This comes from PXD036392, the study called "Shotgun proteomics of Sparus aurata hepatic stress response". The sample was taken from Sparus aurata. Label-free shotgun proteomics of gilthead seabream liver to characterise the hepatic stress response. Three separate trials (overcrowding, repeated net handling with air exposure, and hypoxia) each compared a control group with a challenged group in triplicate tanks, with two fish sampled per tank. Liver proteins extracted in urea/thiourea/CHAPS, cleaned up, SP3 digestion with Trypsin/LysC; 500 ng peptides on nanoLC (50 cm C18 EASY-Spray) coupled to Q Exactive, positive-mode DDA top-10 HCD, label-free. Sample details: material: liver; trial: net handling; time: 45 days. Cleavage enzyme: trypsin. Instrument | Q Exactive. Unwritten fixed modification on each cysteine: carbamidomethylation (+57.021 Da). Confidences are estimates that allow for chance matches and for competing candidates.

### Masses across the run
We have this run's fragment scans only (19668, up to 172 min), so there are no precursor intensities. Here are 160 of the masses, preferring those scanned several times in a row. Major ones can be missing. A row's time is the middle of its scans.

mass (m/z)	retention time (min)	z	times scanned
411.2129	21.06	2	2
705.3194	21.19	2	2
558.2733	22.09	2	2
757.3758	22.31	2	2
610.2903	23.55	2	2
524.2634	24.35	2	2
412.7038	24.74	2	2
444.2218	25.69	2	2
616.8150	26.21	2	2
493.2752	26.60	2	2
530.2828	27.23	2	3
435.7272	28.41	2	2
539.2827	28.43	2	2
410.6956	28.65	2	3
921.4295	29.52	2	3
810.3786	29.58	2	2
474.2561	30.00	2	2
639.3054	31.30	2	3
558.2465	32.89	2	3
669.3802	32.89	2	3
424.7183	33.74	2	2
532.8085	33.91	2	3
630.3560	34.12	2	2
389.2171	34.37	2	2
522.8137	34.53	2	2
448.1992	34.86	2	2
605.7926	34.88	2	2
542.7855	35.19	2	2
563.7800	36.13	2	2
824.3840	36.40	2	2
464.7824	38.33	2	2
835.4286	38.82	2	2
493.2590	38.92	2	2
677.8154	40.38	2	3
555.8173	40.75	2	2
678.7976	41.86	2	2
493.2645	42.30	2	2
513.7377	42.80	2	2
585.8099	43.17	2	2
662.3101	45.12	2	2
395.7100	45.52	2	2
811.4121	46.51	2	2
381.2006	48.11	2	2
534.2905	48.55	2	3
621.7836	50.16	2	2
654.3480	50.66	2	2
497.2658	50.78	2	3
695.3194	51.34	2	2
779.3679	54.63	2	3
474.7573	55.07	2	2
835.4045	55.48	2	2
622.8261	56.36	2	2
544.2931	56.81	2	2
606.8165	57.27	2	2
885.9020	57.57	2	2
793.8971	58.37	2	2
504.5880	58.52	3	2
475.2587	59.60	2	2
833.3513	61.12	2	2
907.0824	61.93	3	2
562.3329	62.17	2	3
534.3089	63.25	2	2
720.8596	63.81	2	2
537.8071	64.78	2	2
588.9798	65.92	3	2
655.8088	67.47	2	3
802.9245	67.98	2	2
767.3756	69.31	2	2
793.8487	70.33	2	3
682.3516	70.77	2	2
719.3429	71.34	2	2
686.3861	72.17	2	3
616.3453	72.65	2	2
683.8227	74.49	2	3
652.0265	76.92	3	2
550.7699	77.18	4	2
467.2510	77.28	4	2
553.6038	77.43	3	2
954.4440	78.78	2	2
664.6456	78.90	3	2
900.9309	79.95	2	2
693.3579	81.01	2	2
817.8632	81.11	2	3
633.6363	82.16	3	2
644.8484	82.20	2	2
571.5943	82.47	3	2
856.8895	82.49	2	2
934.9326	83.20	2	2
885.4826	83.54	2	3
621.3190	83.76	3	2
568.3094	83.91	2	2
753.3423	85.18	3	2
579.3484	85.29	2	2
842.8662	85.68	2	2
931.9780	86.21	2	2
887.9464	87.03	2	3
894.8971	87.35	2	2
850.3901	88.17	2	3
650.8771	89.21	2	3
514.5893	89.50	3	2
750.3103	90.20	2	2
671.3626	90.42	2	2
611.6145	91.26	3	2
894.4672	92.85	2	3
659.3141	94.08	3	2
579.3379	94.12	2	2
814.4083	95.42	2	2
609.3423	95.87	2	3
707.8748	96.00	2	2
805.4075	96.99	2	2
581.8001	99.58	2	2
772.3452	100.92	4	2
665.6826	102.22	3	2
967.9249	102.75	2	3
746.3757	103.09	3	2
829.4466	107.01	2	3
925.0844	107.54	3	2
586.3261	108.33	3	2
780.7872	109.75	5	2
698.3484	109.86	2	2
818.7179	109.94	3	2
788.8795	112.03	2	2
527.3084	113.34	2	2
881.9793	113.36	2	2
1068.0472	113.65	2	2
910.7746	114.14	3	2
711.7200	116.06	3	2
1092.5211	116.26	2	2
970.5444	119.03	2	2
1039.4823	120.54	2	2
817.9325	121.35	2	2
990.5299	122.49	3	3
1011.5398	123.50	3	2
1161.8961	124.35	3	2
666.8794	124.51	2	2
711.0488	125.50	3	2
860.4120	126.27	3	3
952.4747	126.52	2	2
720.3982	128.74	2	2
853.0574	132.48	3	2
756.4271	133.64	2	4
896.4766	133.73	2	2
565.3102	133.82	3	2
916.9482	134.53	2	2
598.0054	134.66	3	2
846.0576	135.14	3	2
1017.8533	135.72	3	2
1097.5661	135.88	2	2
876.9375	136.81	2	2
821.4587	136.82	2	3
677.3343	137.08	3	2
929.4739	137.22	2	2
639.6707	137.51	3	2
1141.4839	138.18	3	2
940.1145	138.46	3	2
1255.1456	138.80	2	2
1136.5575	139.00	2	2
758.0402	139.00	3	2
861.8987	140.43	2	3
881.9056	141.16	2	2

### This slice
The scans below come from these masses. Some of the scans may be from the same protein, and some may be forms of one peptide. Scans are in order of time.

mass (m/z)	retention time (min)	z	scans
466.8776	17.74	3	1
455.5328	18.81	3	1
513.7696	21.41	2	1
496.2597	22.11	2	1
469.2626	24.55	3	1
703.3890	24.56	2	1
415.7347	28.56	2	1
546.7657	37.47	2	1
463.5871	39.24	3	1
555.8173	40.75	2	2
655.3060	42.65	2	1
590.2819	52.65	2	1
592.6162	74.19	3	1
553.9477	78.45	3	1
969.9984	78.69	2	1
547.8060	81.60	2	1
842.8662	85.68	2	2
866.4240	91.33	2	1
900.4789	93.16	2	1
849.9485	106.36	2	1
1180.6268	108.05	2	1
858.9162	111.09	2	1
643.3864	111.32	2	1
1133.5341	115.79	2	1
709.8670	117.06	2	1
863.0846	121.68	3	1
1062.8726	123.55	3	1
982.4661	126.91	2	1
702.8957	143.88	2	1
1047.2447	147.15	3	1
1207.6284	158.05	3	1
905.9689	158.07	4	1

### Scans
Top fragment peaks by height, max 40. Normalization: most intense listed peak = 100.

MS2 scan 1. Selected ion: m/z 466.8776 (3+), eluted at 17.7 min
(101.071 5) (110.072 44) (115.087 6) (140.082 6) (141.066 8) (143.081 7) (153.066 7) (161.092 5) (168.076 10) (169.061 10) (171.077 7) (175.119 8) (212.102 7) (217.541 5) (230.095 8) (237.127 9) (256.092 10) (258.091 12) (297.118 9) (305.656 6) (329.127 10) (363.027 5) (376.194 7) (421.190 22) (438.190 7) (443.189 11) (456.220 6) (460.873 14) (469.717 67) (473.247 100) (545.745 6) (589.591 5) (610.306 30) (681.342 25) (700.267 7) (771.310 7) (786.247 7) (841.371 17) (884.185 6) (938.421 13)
Peak annotations:
175.119,y1+ +R
376.194,y3+ +NS
473.247,y4+ +P
237.127,y4++
610.306,y5+ +H
305.656,y5++
681.342,y6+ +A
841.371,y7+ +C
421.190,y7++
938.421,y8+ +P
469.717,y8++
456.220,y4-NH3+
168.076,b2-H2O+
169.061,b2-NH3+
256.092,b3-NH3+
443.189,b5-H2O+
700.267,b7-H2O+
771.310,b8-H2O+
101.071,a1+
460.873,precursor-H2O+++
212.102,PN internal
230.095,PC-CO internal
258.091,PC internal
329.127,PCA internal
110.072,immonium H
ID: QGSSTPCAHPNSR (99%)
Source protein: phosphoenolpyruvate carboxykinase (GTP) (LOC115570473, A0A671VLK4)

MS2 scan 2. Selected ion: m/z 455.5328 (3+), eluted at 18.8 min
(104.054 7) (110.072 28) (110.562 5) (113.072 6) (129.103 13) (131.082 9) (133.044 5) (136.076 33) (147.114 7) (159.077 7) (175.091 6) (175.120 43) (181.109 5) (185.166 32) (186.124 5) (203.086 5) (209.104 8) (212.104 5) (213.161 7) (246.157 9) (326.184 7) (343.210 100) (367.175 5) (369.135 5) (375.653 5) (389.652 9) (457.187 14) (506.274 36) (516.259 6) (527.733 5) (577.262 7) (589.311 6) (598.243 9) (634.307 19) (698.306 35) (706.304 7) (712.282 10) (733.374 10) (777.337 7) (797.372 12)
Peak annotations:
175.120,y1+ +R
246.157,y2+ +A
343.210,y3+ +P
506.274,y4+ +Y
159.077,b2+ +GT
367.175,b4+ +AH
598.243,b6+ +CA
712.282,b7+ +N
326.184,y3-NH3+
589.311,y5-CH4SO+
212.104,b3-H2O+
131.082,a2+
181.109,AH-CO internal
209.104,AH internal
369.135,AHC internal
104.054,immonium M
110.072,immonium H
133.044,immonium C(cam)
136.076,immonium Y
ID: GTAHCANM[Oxidation]YPAR (99%)
Source protein: Serine protease 59, putative (prss59, A0A671XAI2)

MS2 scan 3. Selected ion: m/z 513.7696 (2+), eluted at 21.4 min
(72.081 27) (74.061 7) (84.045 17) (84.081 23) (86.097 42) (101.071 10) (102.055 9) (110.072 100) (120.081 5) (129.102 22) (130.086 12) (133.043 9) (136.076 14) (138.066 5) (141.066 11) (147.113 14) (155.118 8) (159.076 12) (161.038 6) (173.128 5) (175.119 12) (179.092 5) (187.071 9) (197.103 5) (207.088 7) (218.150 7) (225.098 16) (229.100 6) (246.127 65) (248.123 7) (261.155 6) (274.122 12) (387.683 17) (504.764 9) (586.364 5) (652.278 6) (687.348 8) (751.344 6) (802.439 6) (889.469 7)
Peak annotations:
175.119,y1+ +R
586.364,y5+
802.439,y7+ +TD
889.469,y8+ +S
225.098,b2+ +HS
207.088,b2-H2O+
197.103,a2+
504.764,precursor-H2O++
74.061,immonium T
84.045,immonium Q-NH3
86.097,immonium L/I
101.071,immonium Q
110.072,immonium H
ID: HSTDLIGQR (98%)
Source protein: tRNA (adenine(58)-N(1))-methyltransferase catalytic subunit TRMT61A (TRMT61A, A0A671XBG7)

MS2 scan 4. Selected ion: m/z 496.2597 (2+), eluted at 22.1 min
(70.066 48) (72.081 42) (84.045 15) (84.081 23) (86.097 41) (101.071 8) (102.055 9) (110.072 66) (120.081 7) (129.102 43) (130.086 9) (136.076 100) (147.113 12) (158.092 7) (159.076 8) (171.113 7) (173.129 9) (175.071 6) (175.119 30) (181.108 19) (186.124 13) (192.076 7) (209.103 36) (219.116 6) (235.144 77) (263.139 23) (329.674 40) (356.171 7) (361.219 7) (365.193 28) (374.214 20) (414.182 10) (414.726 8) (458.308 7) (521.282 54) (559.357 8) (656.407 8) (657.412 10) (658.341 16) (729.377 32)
Peak annotations:
175.119,y1+ +R
374.214,y3+ +AQ
521.282,y4+ +F
658.341,y5+ +H
329.674,y5++
729.377,y6+ +A
365.193,y6++
414.726,y7++ +V
263.139,b2+ +YV
158.092,y1-NH3+
235.144,a2+
171.113,VA internal
181.108,AH-CO internal
209.103,AH internal
356.171,AHF internal
72.081,immonium V
84.045,immonium Q-NH3
101.071,immonium Q
110.072,immonium H
120.081,immonium F
136.076,immonium Y
ID: YVAHFAQR (99%)
Source protein: Uncharacterized LOC115566868 (LOC115566868, A0A671W921)

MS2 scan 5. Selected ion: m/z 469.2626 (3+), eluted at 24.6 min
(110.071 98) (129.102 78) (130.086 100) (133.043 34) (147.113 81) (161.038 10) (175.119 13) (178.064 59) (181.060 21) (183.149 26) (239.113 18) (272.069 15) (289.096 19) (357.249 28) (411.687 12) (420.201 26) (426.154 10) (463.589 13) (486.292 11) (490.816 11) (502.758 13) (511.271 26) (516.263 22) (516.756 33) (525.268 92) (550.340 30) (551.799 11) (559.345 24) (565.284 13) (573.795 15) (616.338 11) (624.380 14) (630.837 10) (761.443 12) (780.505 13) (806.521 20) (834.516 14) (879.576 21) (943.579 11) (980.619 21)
Peak annotations:
147.113,y1+ +K
357.249,y3+ +PL
780.505,y7+
879.576,y8+ +V
980.619,y9+ +T
490.816,y9++
559.345,y10++ +H
289.096,b2+ +CQ
426.154,b3+ +H
420.201,b7++
525.268,b9++ +PL
573.795,b10++ +P
129.102,y1-H2O+
130.086,y1-NH3+
550.340,y10-H2O++
272.069,b2-NH3+
411.687,b7-NH3++
516.263,b9-H2O++
516.756,b9-NH3++
565.284,b10-NH3++
133.043,a1+
463.589,precursor-NH3+++
239.113,HT internal
110.071,immonium H
ID: CQHTVGRPLPLK (99%)
Source protein: phosphoenolpyruvate carboxykinase (GTP) (LOC115570473, A0A671VLK4)

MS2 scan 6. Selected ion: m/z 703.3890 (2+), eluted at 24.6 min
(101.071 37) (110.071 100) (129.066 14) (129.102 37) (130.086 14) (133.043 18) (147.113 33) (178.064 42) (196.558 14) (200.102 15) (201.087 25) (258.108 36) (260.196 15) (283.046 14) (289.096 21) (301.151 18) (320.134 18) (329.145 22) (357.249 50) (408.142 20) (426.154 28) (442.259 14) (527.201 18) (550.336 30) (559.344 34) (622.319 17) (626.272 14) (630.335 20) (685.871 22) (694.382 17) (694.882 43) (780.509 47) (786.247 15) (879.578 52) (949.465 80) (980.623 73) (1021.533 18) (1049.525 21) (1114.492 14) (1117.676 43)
Same neutral mass as scan 5, in a different charge state and at about the same time. The peaks in common include scan 5's b2+, b3+, y1+, y3+, y7+, y8+, y9+ and y10++.
Peak annotations:
147.113,y1+ +K
260.196,y2+ +L
357.249,y3+ +P
780.509,y7+
879.578,y8+ +V
980.623,y9+ +T
1117.676,y10+ +H
559.344,y10++
289.096,b2+ +CQ
426.154,b3+ +H
527.201,b4+ +T
626.272,b5+ +V
1049.525,b9+
630.335,b11++ +PL
129.102,y1-H2O+
130.086,y1-NH3+
550.336,y10-H2O++
408.142,b3-H2O+
133.043,a1+
1021.533,a9+
694.382,precursor-H2O++
694.882,precursor-NH3++
101.071,immonium Q
110.071,immonium H
ID: CQHTVGRPLPLK (99%)
Source protein: phosphoenolpyruvate carboxykinase (GTP) (LOC115570473, A0A671VLK4)
Likely co-fragmented peptide: AEGAQPTEATATMK/2 at m/z 703.33, with b2+ 201.087, b3+ 258.108, b4+ 329.145, y6+ 622.319, y9+ 949.465

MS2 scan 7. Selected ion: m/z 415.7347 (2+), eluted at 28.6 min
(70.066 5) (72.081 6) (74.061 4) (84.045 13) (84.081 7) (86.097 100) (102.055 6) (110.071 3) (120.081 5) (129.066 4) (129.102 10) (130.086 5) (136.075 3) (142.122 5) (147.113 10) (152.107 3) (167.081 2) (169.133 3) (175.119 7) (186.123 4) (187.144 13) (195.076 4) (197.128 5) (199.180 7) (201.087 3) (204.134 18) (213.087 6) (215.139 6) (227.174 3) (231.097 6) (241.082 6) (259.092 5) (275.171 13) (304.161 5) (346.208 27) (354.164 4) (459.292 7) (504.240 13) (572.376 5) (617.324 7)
Peak annotations:
147.113,y1+ +K
204.134,y2+ +G
275.171,y3+ +A
346.208,y4+ +A
459.292,y5+ +I
572.376,y6+ +L
259.092,b2+ +EE
129.102,y1-H2O+
130.086,y1-NH3+
186.123,y2-H2O+
241.082,b2-H2O+
354.164,b3-H2O+
102.055,a1+
231.097,a2+
129.066,AG internal
199.180,LI-CO internal
227.174,LI internal
84.045,immonium E-H2O
84.081,immonium K-NH3
86.097,immonium L/I
ID: EELIAAGK (99%)
Source protein: ADP-sugar pyrophosphatase (NUDT5, A0A671XDM8)

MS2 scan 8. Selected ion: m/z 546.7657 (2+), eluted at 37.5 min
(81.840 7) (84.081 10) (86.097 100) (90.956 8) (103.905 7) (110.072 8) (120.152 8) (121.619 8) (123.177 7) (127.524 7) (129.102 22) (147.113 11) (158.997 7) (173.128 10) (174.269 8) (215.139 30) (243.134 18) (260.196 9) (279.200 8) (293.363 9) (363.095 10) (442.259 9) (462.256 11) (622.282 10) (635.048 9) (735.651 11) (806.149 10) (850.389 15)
Peak annotations:
147.113,y1+ +K
260.196,y2+ +L
462.256,y4+ +SD
622.282,y5+ +C
850.389,y7+ +EV
243.134,b2+ +LE
129.102,y1-H2O+
215.139,a2+
363.095,CSD internal
84.081,immonium K-NH3
86.097,immonium L/I
ID: LEEVCSDLK (99%)
Source protein: Ribosome binding protein 1b (LOC115581698, A0A671V3Q8)

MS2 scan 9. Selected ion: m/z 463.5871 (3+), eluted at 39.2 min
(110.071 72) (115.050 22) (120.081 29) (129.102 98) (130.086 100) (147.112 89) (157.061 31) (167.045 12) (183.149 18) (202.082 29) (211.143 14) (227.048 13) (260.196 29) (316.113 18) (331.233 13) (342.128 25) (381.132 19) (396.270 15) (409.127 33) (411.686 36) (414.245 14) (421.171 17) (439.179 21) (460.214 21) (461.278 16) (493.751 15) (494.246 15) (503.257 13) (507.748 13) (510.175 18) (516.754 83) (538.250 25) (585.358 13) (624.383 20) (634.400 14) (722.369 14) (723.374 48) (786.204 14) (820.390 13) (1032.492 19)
Relative to scan 6, this peptide measures about 17.02 Da lighter. Shared peaks include scan 6's y1+ and y2+. Moved by the same mass: that scan's b3+ to 409.127, b4+ to 510.175, b9+ to 1032.492.
Peak annotations:
147.112,y1+ +K
260.196,y2+ +L
409.127,b3+ +CQ[Ammonia-loss]H
510.175,b4+ +T
411.686,b7++ +VGR
460.214,b8++ +P
1032.492,b9+ +L
516.754,b9++
129.102,y1-H2O+
130.086,y1-NH3+
507.748,b9-H2O++
381.132,a3+
183.149,PL-CO internal
211.143,PL internal
414.245,TVGR internal
110.071,immonium H
ID: CQ[Ammonia-loss]HTVGRPLPLK (75%)
Source protein: phosphoenolpyruvate carboxykinase (GTP) (LOC115570473, A0A671VLK4), if the peptide is right

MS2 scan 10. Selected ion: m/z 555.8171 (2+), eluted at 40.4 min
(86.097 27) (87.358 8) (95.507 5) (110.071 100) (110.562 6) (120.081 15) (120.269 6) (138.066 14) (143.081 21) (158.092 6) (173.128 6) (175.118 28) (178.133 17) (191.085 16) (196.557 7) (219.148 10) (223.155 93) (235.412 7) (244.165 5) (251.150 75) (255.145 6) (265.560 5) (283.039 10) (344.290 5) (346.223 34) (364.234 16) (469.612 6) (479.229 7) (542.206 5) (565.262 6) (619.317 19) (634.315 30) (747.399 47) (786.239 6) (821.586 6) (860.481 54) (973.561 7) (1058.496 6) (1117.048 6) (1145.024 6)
Peak annotations:
175.118,y1+ +R
634.315,y6+
747.399,y7+ +I
860.481,y8+ +I
973.561,y9+ +L
251.150,b2+ +HL
364.234,b3+ +I
158.092,y1-NH3+
346.223,b3-H2O+
223.155,a2+
86.097,immonium L/I
110.071,immonium H
ID: HLIIGVTSDR (99%)
Source protein: ATP synthase subunit gamma (ATP5F1C, A0A671XV82)

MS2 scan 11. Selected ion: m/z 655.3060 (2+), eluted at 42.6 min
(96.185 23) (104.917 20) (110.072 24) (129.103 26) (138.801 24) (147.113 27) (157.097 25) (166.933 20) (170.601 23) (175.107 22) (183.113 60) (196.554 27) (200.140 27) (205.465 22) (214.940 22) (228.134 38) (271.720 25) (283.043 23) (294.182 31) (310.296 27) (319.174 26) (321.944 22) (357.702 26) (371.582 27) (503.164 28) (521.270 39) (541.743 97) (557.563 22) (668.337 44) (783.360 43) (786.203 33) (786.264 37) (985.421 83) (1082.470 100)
Peak annotations:
319.174,y3+ +GSR
521.270,y5+ +TT
668.337,y6+ +F
783.360,y7+ +D
985.421,y9+ +SD
1082.470,y10+ +P
541.743,y10++
228.134,b2+ +IN
200.140,a2+
ID: INPSDDFTTGSR (99%)
Source protein: Phenazine biosynthesis like protein domain containing (PBLD, A0A671YQH4)

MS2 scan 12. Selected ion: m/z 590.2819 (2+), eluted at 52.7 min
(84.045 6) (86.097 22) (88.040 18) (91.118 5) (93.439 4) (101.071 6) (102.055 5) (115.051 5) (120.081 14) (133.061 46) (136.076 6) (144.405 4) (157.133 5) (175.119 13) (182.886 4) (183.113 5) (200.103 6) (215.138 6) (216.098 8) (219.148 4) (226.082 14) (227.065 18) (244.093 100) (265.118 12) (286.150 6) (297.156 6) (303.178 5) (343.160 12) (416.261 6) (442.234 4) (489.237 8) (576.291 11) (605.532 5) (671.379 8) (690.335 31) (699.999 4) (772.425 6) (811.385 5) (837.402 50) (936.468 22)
Peak annotations:
175.119,y1+ +R
303.178,y2+ +Q
416.261,y3+ +I
576.291,y4+ +C
690.335,y5+ +N
837.402,y6+ +F
936.468,y7+ +V
244.093,b2+ +DQ
343.160,b3+ +V
286.150,y2-NH3+
226.082,b2-H2O+
227.065,b2-NH3+
88.040,a1+
216.098,a2+
84.045,immonium Q-NH3
86.097,immonium L/I
101.071,immonium Q
120.081,immonium F
ID: DQVFNCIQR (99%)
Source protein: Glutathione S-transferase 3, mitochondrial (mgst3b, A0A671WL80)

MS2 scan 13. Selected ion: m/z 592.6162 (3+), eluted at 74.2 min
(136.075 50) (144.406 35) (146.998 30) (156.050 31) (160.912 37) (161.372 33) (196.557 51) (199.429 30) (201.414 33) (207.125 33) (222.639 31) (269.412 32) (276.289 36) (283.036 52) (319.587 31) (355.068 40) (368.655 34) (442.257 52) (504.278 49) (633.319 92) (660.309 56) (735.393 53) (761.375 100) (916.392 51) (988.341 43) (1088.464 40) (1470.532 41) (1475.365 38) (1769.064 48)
Peak annotations:
504.278,y4+
633.319,y5+ +E
761.375,y6+ +Q
916.392,b7+
136.075,immonium Y
ID: YPHFQDQVQEELSR (90%)
Source protein: Cytochrome P450 2K1-like (LOC115575209, A0A671X131)

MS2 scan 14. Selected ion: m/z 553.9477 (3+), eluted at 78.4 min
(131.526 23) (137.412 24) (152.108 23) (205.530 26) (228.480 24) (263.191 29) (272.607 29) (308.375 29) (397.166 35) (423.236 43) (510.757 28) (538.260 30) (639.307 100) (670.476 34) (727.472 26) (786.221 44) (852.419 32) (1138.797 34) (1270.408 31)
Peak annotations:
423.236,y3+ +FTR
538.260,y4+ +D
639.307,y5+ +T
852.419,y7+ +NV
397.166,b3+ +VCH
ID: VCHLQGINVTDFTR (90%)
Source protein: Myosin, heavy chain 11a, smooth muscle (MYH11, A0A671WNR2)

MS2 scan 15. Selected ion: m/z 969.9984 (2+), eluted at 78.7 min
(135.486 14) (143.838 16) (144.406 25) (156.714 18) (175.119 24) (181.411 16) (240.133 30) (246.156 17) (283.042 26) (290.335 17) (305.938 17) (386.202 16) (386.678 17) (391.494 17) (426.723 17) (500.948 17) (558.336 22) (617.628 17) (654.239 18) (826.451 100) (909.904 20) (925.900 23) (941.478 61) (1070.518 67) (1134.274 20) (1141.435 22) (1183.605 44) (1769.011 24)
Peak annotations:
175.119,y1+ +R
246.156,y2+ +A
558.336,y5+ +AQL
826.451,y8+ +GPN
941.478,y9+ +N[Deamidated]
1070.518,y10+ +E
1183.605,y11+ +L
240.133,b3-H2O+
386.202,GSLQ internal
ID: IGSLQEQLEN[Deamidated]GPNAQLAR (90%)
Source protein: Ribosome binding protein 1b (LOC115581698, A0A671V3Q8)

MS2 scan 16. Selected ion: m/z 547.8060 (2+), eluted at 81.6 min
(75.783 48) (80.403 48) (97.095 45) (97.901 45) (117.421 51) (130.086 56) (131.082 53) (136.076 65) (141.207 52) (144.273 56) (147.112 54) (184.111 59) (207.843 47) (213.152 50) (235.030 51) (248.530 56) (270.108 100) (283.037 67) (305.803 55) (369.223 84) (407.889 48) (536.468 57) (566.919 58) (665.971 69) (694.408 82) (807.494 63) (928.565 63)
Peak annotations: none
ID: unknown

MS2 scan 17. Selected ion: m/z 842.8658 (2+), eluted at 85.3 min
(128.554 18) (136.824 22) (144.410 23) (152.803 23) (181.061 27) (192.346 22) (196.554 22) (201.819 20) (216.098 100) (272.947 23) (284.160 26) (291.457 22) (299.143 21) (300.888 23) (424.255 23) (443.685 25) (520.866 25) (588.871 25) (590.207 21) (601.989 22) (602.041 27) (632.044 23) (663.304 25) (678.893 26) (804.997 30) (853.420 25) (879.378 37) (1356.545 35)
Peak annotations:
663.304,y5+
879.378,y7+ +SE
1356.545,y11+
216.098,b2+ +SQ
ID: SQLGSWM[Oxidation]SESDWQK (90%)
Source protein: phosphoenolpyruvate carboxykinase (GTP) (LOC115570473, A0A671VLK4)

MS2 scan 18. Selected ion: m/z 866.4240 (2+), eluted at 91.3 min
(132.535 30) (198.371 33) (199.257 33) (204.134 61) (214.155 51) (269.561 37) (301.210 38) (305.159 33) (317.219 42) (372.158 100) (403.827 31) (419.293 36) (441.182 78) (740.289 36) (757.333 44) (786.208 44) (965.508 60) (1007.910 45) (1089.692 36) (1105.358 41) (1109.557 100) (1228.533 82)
Peak annotations:
204.134,y2+ +GK
317.219,y3+ +L
965.508,y10+
1109.557,y12+ +GS
372.158,b3-NH3+
214.155,a2+
ID: QIM[Oxidation]SFGSGYGGNSLLGK (90%)
Source protein: phosphoenolpyruvate carboxykinase (GTP) (LOC115570473, A0A671VLK4)

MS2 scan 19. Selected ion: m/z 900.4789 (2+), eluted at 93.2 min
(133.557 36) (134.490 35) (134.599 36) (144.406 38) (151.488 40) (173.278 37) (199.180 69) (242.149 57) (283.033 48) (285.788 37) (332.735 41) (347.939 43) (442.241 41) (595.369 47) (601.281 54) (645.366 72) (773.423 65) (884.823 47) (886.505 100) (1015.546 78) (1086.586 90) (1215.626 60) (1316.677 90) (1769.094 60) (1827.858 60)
Peak annotations:
645.366,y5+
773.423,y6+ +Q
886.505,y7+ +L
1015.546,y8+ +E
1086.586,y9+ +A
1215.626,y10+ +E
1316.677,y11+ +T
199.180,a2+
242.149,LQ internal
ID: LLQETEAELQTLQQR (99%)
Source protein: Ribosome binding protein 1b (LOC115581698, A0A671V3Q8)

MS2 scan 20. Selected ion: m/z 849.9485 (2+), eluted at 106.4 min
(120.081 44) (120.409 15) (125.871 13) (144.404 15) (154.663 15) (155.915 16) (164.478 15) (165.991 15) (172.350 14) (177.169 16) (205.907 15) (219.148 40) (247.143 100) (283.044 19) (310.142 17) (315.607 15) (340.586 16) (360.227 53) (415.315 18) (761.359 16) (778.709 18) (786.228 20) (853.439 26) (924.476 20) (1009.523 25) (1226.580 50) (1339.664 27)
Peak annotations:
853.439,y9+
1009.523,y11+ +GV
1226.580,y13+ +GC
1339.664,y14+ +L
247.143,b2+ +VF
360.227,b3+ +L
219.148,a2+
120.081,immonium F
ID: VFLLGCGVSTGYGAAVK (90%)
Source protein: Alcohol dehydrogenase 5-like (LOC115569221, A0A671YHK2)

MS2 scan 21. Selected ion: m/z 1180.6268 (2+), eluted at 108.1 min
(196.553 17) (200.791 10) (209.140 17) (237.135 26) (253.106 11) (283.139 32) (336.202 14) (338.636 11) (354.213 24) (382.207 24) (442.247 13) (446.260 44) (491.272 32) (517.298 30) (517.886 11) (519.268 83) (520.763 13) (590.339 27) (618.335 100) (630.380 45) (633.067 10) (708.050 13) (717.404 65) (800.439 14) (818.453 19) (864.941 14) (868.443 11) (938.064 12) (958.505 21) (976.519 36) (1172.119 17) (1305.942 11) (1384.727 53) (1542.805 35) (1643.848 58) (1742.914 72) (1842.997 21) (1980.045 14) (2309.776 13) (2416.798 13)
Peak annotations:
446.260,y4+
517.298,y5+ +A
630.380,y6+ +L
1384.727,y13+
1542.805,y15+ +GT
1643.848,y16+ +T
1742.914,y17+ +V
283.139,b3+ +PAN
382.207,b4+ +V
519.268,b5+ +H
618.335,b6+ +V
717.404,b7+ +V
818.453,b8+ +T
976.519,b10+ +GT
800.439,b8-H2O+
958.505,b10-H2O+
354.213,a4+
491.272,a5+
590.339,a6+
1172.119,precursor-NH3++
209.140,VH-CO internal
237.135,VH internal
336.202,VHV internal
ID: PANVHVVTGTPEETANILAGLEK (90%)
Source protein: phosphoenolpyruvate carboxykinase (GTP) (LOC115570473, A0A671VLK4)

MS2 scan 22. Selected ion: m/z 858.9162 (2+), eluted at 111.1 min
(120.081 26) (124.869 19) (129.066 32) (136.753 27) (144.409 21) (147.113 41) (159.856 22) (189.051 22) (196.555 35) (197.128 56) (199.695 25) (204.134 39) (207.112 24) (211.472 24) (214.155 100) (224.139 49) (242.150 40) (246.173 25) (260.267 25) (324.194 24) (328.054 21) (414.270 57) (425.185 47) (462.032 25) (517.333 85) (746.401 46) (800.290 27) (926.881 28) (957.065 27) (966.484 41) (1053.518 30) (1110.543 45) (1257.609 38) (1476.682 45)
Peak annotations:
147.113,y1+ +K
204.134,y2+ +G
517.333,y5+ +SLL
746.401,y8+ +GGN[Deamidated]
966.484,y10+ +GY
1053.518,y11+ +S
1110.543,y12+ +G
1257.609,y13+ +F
242.150,b2+ +QI
224.139,b2-H2O+
214.155,a2+
120.081,immonium F
ID: QIMSFGSGYGGN[Deamidated]SLLGK (98%)
Source protein: phosphoenolpyruvate carboxykinase (GTP) (LOC115570473, A0A671VLK4)

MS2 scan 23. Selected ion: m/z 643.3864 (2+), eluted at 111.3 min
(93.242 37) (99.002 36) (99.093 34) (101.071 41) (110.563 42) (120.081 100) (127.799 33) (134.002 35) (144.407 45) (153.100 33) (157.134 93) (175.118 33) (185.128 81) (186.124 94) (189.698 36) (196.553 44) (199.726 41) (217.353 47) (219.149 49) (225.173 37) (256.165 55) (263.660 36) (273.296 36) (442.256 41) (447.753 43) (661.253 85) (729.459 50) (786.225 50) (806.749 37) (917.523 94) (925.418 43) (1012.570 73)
Peak annotations:
175.118,y1+ +R
729.459,y6+
917.523,y8+ +GM
185.128,b2+ +AL
256.165,b3+ +A
157.134,a2+
101.071,immonium Q
ID: ALALGMQTLIVR (95%)
Source protein: Solute carrier organic anion transporter family member (LOC115595510, A0A671Y4N4)

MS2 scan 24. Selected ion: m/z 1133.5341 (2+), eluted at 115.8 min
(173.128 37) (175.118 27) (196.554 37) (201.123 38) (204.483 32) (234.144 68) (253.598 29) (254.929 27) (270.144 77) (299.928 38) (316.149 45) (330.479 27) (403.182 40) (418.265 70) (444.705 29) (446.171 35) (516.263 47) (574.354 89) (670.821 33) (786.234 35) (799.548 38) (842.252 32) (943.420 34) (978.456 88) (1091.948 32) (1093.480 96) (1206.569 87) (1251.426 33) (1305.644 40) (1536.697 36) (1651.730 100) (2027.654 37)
Peak annotations:
234.144,y2+ +SK
418.265,y4+ +AL
574.354,y6+ +GV
978.456,y9+ +CED
1093.480,y10+ +D
1206.569,y11+ +L
1536.697,y14+ +CAV
1651.730,y15+ +D
201.123,b2+ +LS
516.263,b5+ +SLD
270.144,b3-H2O+
943.420,b9-H2O+
173.128,a2+
316.149,SLD internal
403.182,SSLD internal
446.171,VDCA internal
ID: LSSLDVDCAVLDCEDGVALSK (99%)
Source protein: Citramalyl-CoA lyase, mitochondrial (CLYBL, A0A671U6K9)

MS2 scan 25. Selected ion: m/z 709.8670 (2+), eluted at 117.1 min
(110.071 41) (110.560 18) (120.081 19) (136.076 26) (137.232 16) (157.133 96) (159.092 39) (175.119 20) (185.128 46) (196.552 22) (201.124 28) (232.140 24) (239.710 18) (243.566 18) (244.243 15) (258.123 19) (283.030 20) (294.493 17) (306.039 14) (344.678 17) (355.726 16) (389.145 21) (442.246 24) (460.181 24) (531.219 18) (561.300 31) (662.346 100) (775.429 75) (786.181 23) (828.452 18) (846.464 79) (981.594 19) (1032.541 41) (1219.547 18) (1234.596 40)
Peak annotations:
175.119,y1+ +R
232.140,y2+ +G
561.300,y5+ +SLE
662.346,y6+ +T
775.429,y7+ +I
846.464,y8+ +A
1032.541,y9+ +W
1234.596,y11+ +SD
185.128,b2+ +AI
828.452,y8-H2O+
157.133,a2+
201.124,IS internal
258.123,WA internal
389.145,SDW internal
460.181,SDWA internal
159.092,immonium W
ID: AISDWAITSLEGR (99%)
Source protein: BOS complex subunit NCLN (NCLN, A0A671YQ74)

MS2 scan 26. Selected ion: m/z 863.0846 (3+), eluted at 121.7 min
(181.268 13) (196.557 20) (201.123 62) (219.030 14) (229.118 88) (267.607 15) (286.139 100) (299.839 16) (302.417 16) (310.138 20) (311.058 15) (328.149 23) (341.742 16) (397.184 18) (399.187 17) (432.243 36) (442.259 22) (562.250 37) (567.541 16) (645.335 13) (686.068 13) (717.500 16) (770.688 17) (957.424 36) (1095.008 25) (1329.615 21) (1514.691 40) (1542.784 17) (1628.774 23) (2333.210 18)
Peak annotations:
432.243,y4+
957.424,y9+
1514.691,y14+
1095.008,y20++
229.118,b2+ +DL
286.139,b3+ +G
201.123,a2+
310.138,PTE-H2O internal
328.149,PTE internal
399.187,PTEA internal
562.250,PTEAY internal
ID: DLGLPTEAYISVEEIHDDGTPTSK (90%)
Source protein: 26S proteasome non-ATPase regulatory subunit 7 (PSMD7, A0A671Y590)

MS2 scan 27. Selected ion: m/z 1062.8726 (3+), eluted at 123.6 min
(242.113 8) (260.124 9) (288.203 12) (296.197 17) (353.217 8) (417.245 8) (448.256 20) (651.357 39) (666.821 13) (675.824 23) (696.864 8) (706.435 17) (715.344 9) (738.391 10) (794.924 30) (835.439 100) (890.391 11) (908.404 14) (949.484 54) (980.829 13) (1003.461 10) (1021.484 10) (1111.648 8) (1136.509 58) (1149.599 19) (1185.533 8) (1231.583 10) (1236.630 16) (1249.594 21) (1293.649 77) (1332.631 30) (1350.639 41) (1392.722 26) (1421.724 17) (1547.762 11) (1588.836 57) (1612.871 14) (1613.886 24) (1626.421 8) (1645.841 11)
Peak annotations:
288.203,y2+ +LR
417.245,y3+ +E
651.357,y5+ +PH
738.391,y6+ +S
835.439,y7+ +P
949.484,y8+ +N
1149.599,y10+ +SL
1236.630,y11+ +S
1293.649,y12+ +G
1392.722,y13+ +V
696.864,y13++
1588.836,y15+ +PV
794.924,y15++
296.197,PVV internal
353.217,PVVG internal
448.256,PPPGV internal
ID: FTPPPGVTEDDLDLTPVVGSSLNPSPHELR (90%)
Source protein: Cytochrome P450 2K1-like (LOC115575209, A0A671X131)

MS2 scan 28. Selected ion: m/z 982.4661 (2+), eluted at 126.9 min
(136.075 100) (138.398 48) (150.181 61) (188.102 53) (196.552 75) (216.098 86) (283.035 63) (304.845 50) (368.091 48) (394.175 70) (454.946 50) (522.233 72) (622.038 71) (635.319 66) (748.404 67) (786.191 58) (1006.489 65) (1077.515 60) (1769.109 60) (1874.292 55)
Peak annotations:
394.175,y3+ +CSK
522.233,y4+ +Q
635.319,y5+ +L
748.404,y6+ +L
1006.489,y8+ +EE
1077.515,y9+ +A
216.098,b2+ +NT
188.102,a2+
ID: NTDLDQSLAEELLQCSK (90%)
Source protein: Uridine phosphorylase (UPP1, A0A671WNN4)

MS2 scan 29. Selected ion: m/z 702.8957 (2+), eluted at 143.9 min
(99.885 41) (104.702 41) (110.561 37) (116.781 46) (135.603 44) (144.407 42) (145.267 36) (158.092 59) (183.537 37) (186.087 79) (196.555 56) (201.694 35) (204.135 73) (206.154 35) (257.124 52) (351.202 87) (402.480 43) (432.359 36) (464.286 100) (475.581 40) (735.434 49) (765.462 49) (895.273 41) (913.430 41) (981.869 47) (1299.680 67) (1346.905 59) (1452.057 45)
Peak annotations:
204.135,y2+ +GK
351.202,y3+ +F
464.286,y4+ +I
735.434,y7+ +SAI
186.087,b2+ +NA
257.124,b3+ +A
158.092,a2+
ID: NAASNVISAIIFGK (90%)
Source protein: Cytochrome P450 2K1-like (LOC115575209, A0A671X131)

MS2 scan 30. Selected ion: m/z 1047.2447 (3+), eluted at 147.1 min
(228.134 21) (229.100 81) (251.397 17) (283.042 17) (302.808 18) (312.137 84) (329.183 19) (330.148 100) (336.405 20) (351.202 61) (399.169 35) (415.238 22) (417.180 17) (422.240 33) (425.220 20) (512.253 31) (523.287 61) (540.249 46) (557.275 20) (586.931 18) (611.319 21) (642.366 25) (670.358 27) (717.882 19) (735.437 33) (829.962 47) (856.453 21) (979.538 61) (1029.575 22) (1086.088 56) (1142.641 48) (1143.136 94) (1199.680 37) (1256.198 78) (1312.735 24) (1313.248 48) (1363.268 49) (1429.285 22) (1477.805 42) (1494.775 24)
Peak annotations:
351.202,y3+ +FGK
422.240,y4+ +A
523.287,y5+ +T
735.437,y7+ +VI
829.962,y16++
979.538,y19++ +LAD
1086.088,y21++ +NV
1142.641,y22++ +I
1256.198,y24++ +NL
1312.735,y25++ +I
1363.268,y26++ +T
856.453,b8+
611.319,b6-H2O+
312.137,PMT-H2O internal
329.183,TIN internal
330.148,PMT internal
417.180,SPMT internal
557.275,PMTIN internal
670.358,PMTINL internal
1143.136,y22++ 13C
ID: VSPMTINLINVLADNGRLPLTGDVITAFGK (90%)
Source protein: ATP synthase peripheral stalk subunit OSCP, mitochondrial (ATP5O, A0A0F6MX75)

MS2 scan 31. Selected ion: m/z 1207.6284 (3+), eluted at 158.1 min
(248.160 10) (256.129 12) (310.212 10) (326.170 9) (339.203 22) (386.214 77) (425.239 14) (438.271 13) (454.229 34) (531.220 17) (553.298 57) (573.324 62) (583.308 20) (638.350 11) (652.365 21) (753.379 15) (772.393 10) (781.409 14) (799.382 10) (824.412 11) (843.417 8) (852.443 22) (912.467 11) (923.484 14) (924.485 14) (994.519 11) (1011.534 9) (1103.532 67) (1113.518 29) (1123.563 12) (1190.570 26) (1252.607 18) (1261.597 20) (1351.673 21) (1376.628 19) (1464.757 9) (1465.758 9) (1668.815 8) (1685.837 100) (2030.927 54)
Peak annotations:
248.160,y2+ +TK
573.324,y5+ +PEV
1103.532,y10+
1190.570,y11+ +S
1261.597,y12+ +A
1376.628,y13+ +D
1685.837,y16+ +PLV
843.417,y16++
454.229,b5+
553.298,b6+ +V
652.365,b7+ +V
781.409,b8+ +E
852.443,b9+ +A
923.484,b10+ +A
994.519,b11+ +A
1123.563,b12+ +E
1252.607,b13+ +E
1351.673,b14+ +V
1464.757,b15+ +L
1668.815,y16-NH3+
256.129,ASP internal
310.212,VPL internal
326.170,PEV internal
339.203,PAAV internal
425.239,PLVD internal
438.271,PAAVV internal
531.220,PGNFD internal
583.308,PLVDAS internal
924.485,b10+ 13C
1465.758,b15+ 13C
ID: VDPAAVVEAAAEEVLVTATVPLVDASPGNFDPEVTK (99%)
Source protein: Ribosome binding protein 1b (LOC115581698, A0A671V3Q8)

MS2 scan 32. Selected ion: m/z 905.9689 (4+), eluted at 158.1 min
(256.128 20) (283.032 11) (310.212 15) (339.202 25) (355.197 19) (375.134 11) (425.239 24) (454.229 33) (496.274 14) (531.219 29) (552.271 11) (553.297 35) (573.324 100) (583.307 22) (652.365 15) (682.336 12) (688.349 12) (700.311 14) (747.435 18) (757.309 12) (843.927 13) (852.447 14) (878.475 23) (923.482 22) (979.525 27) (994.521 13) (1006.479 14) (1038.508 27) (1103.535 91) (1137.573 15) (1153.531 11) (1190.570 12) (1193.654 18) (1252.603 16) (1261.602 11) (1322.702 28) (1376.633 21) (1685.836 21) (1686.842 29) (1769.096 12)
Same neutral mass as scan 31, at another charge and at about the same time. Shared peaks include that scan's b11+, b13+, y5+, y10+, y11+, y12+, y13+ and y16+.
Peak annotations:
573.324,y5+
688.349,y6+ +D
1006.479,y9+ +GNF
1103.535,y10+ +P
552.271,y10++
1190.570,y11+ +S
1261.602,y12+ +A
1376.633,y13+ +D
1685.836,y16+ +PLV
454.229,b5+
553.297,b6+ +V
652.365,b7+ +V
852.447,b9+ +EA
923.482,b10+ +A
994.521,b11+ +A
1252.603,b13+ +EE
256.128,ASP internal
310.212,VPL internal
339.202,PAAV internal
425.239,PLVD internal
496.274,PLVDA internal
531.219,PGNFD internal
583.307,PLVDAS internal
1686.842,y16+ 13C
ID: VDPAAVVEAAAEEVLVTATVPLVDASPGNFDPEVTK (90%)
Source protein: Ribosome binding protein 1b (LOC115581698, A0A671V3Q8)

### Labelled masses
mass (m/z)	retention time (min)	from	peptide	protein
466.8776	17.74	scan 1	QGSSTPCAHPNSR	phosphoenolpyruvate carboxykinase (GTP) (A0A671VLK4)
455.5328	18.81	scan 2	GTAHCANM[Oxidation]YPAR	prss59
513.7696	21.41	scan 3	HSTDLIGQR	TRMT61A
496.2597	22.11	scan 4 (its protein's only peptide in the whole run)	YVAHFAQR	Uncharacterized LOC115566868 (A0A671W921) (rests on one peptide)
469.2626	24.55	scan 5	CQHTVGRPLPLK	phosphoenolpyruvate carboxykinase (GTP) (A0A671VLK4)
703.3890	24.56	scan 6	CQHTVGRPLPLK	phosphoenolpyruvate carboxykinase (GTP) (A0A671VLK4)
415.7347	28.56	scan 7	EELIAAGK	NUDT5
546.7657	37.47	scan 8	LEEVCSDLK	Ribosome binding protein 1b (A0A671V3Q8)
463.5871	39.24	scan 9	CQ[Ammonia-loss]HTVGRPLPLK (uncertain)	phosphoenolpyruvate carboxykinase (GTP) (A0A671VLK4), if the peptide is right
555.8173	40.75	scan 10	HLIIGVTSDR	ATP5F1C
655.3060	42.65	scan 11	INPSDDFTTGSR	PBLD
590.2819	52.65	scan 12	DQVFNCIQR	mgst3b
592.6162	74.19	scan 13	YPHFQDQVQEELSR	Cytochrome P450 2K1-like (A0A671X131)
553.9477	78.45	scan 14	VCHLQGINVTDFTR	MYH11
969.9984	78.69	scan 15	IGSLQEQLEN[Deamidated]GPNAQLAR	Ribosome binding protein 1b (A0A671V3Q8)
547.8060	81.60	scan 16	unknown	-
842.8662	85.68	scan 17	SQLGSWM[Oxidation]SESDWQK	phosphoenolpyruvate carboxykinase (GTP) (A0A671VLK4)
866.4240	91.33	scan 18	QIM[Oxidation]SFGSGYGGNSLLGK	phosphoenolpyruvate carboxykinase (GTP) (A0A671VLK4)
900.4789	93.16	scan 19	LLQETEAELQTLQQR	Ribosome binding protein 1b (A0A671V3Q8)
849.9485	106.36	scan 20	VFLLGCGVSTGYGAAVK	Alcohol dehydrogenase 5-like (A0A671YHK2)
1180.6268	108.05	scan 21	PANVHVVTGTPEETANILAGLEK	phosphoenolpyruvate carboxykinase (GTP) (A0A671VLK4)
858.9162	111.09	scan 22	QIMSFGSGYGGN[Deamidated]SLLGK	phosphoenolpyruvate carboxykinase (GTP) (A0A671VLK4)
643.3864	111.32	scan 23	ALALGMQTLIVR	Solute carrier organic anion transporter family member (A0A671Y4N4)
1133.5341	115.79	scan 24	LSSLDVDCAVLDCEDGVALSK	CLYBL
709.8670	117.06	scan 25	AISDWAITSLEGR	NCLN
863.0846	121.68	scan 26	DLGLPTEAYISVEEIHDDGTPTSK	PSMD7
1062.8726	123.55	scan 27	FTPPPGVTEDDLDLTPVVGSSLNPSPHELR	Cytochrome P450 2K1-like (A0A671X131)
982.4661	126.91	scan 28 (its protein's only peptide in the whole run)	NTDLDQSLAEELLQCSK	UPP1 (rests on one peptide)
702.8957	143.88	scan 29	NAASNVISAIIFGK	Cytochrome P450 2K1-like (A0A671X131)
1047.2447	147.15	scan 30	VSPMTINLINVLADNGRLPLTGDVITAFGK	ATP5O
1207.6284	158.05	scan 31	VDPAAVVEAAAEEVLVTATVPLVDASPGNFDPEVTK	Ribosome binding protein 1b (A0A671V3Q8)
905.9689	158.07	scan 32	VDPAAVVEAAAEEVLVTATVPLVDASPGNFDPEVTK	Ribosome binding protein 1b (A0A671V3Q8)

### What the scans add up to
- Scans 1, 5, 6, 17, 18, 21 and 22: 5 peptides of phosphoenolpyruvate carboxykinase (GTP) (LOC115570473, A0A671VLK4). These scans cover residues 51-73, 123-136, 205-216, 240-256 and 405-417 of its 627 residues. Scan 9 may belong here too.
- Scans 8, 15, 19, 31 and 32: 4 peptides of Ribosome binding protein 1b (LOC115581698, A0A671V3Q8). These scans cover residues 149-184, 352-369, 456-464 and 713-727 of its 762 residues.
- Scans 13, 27 and 29: 3 peptides of Cytochrome P450 2K1-like (LOC115575209, A0A671X131). These scans cover residues 188-201, 333-346 and 474-503 of its 508 residues.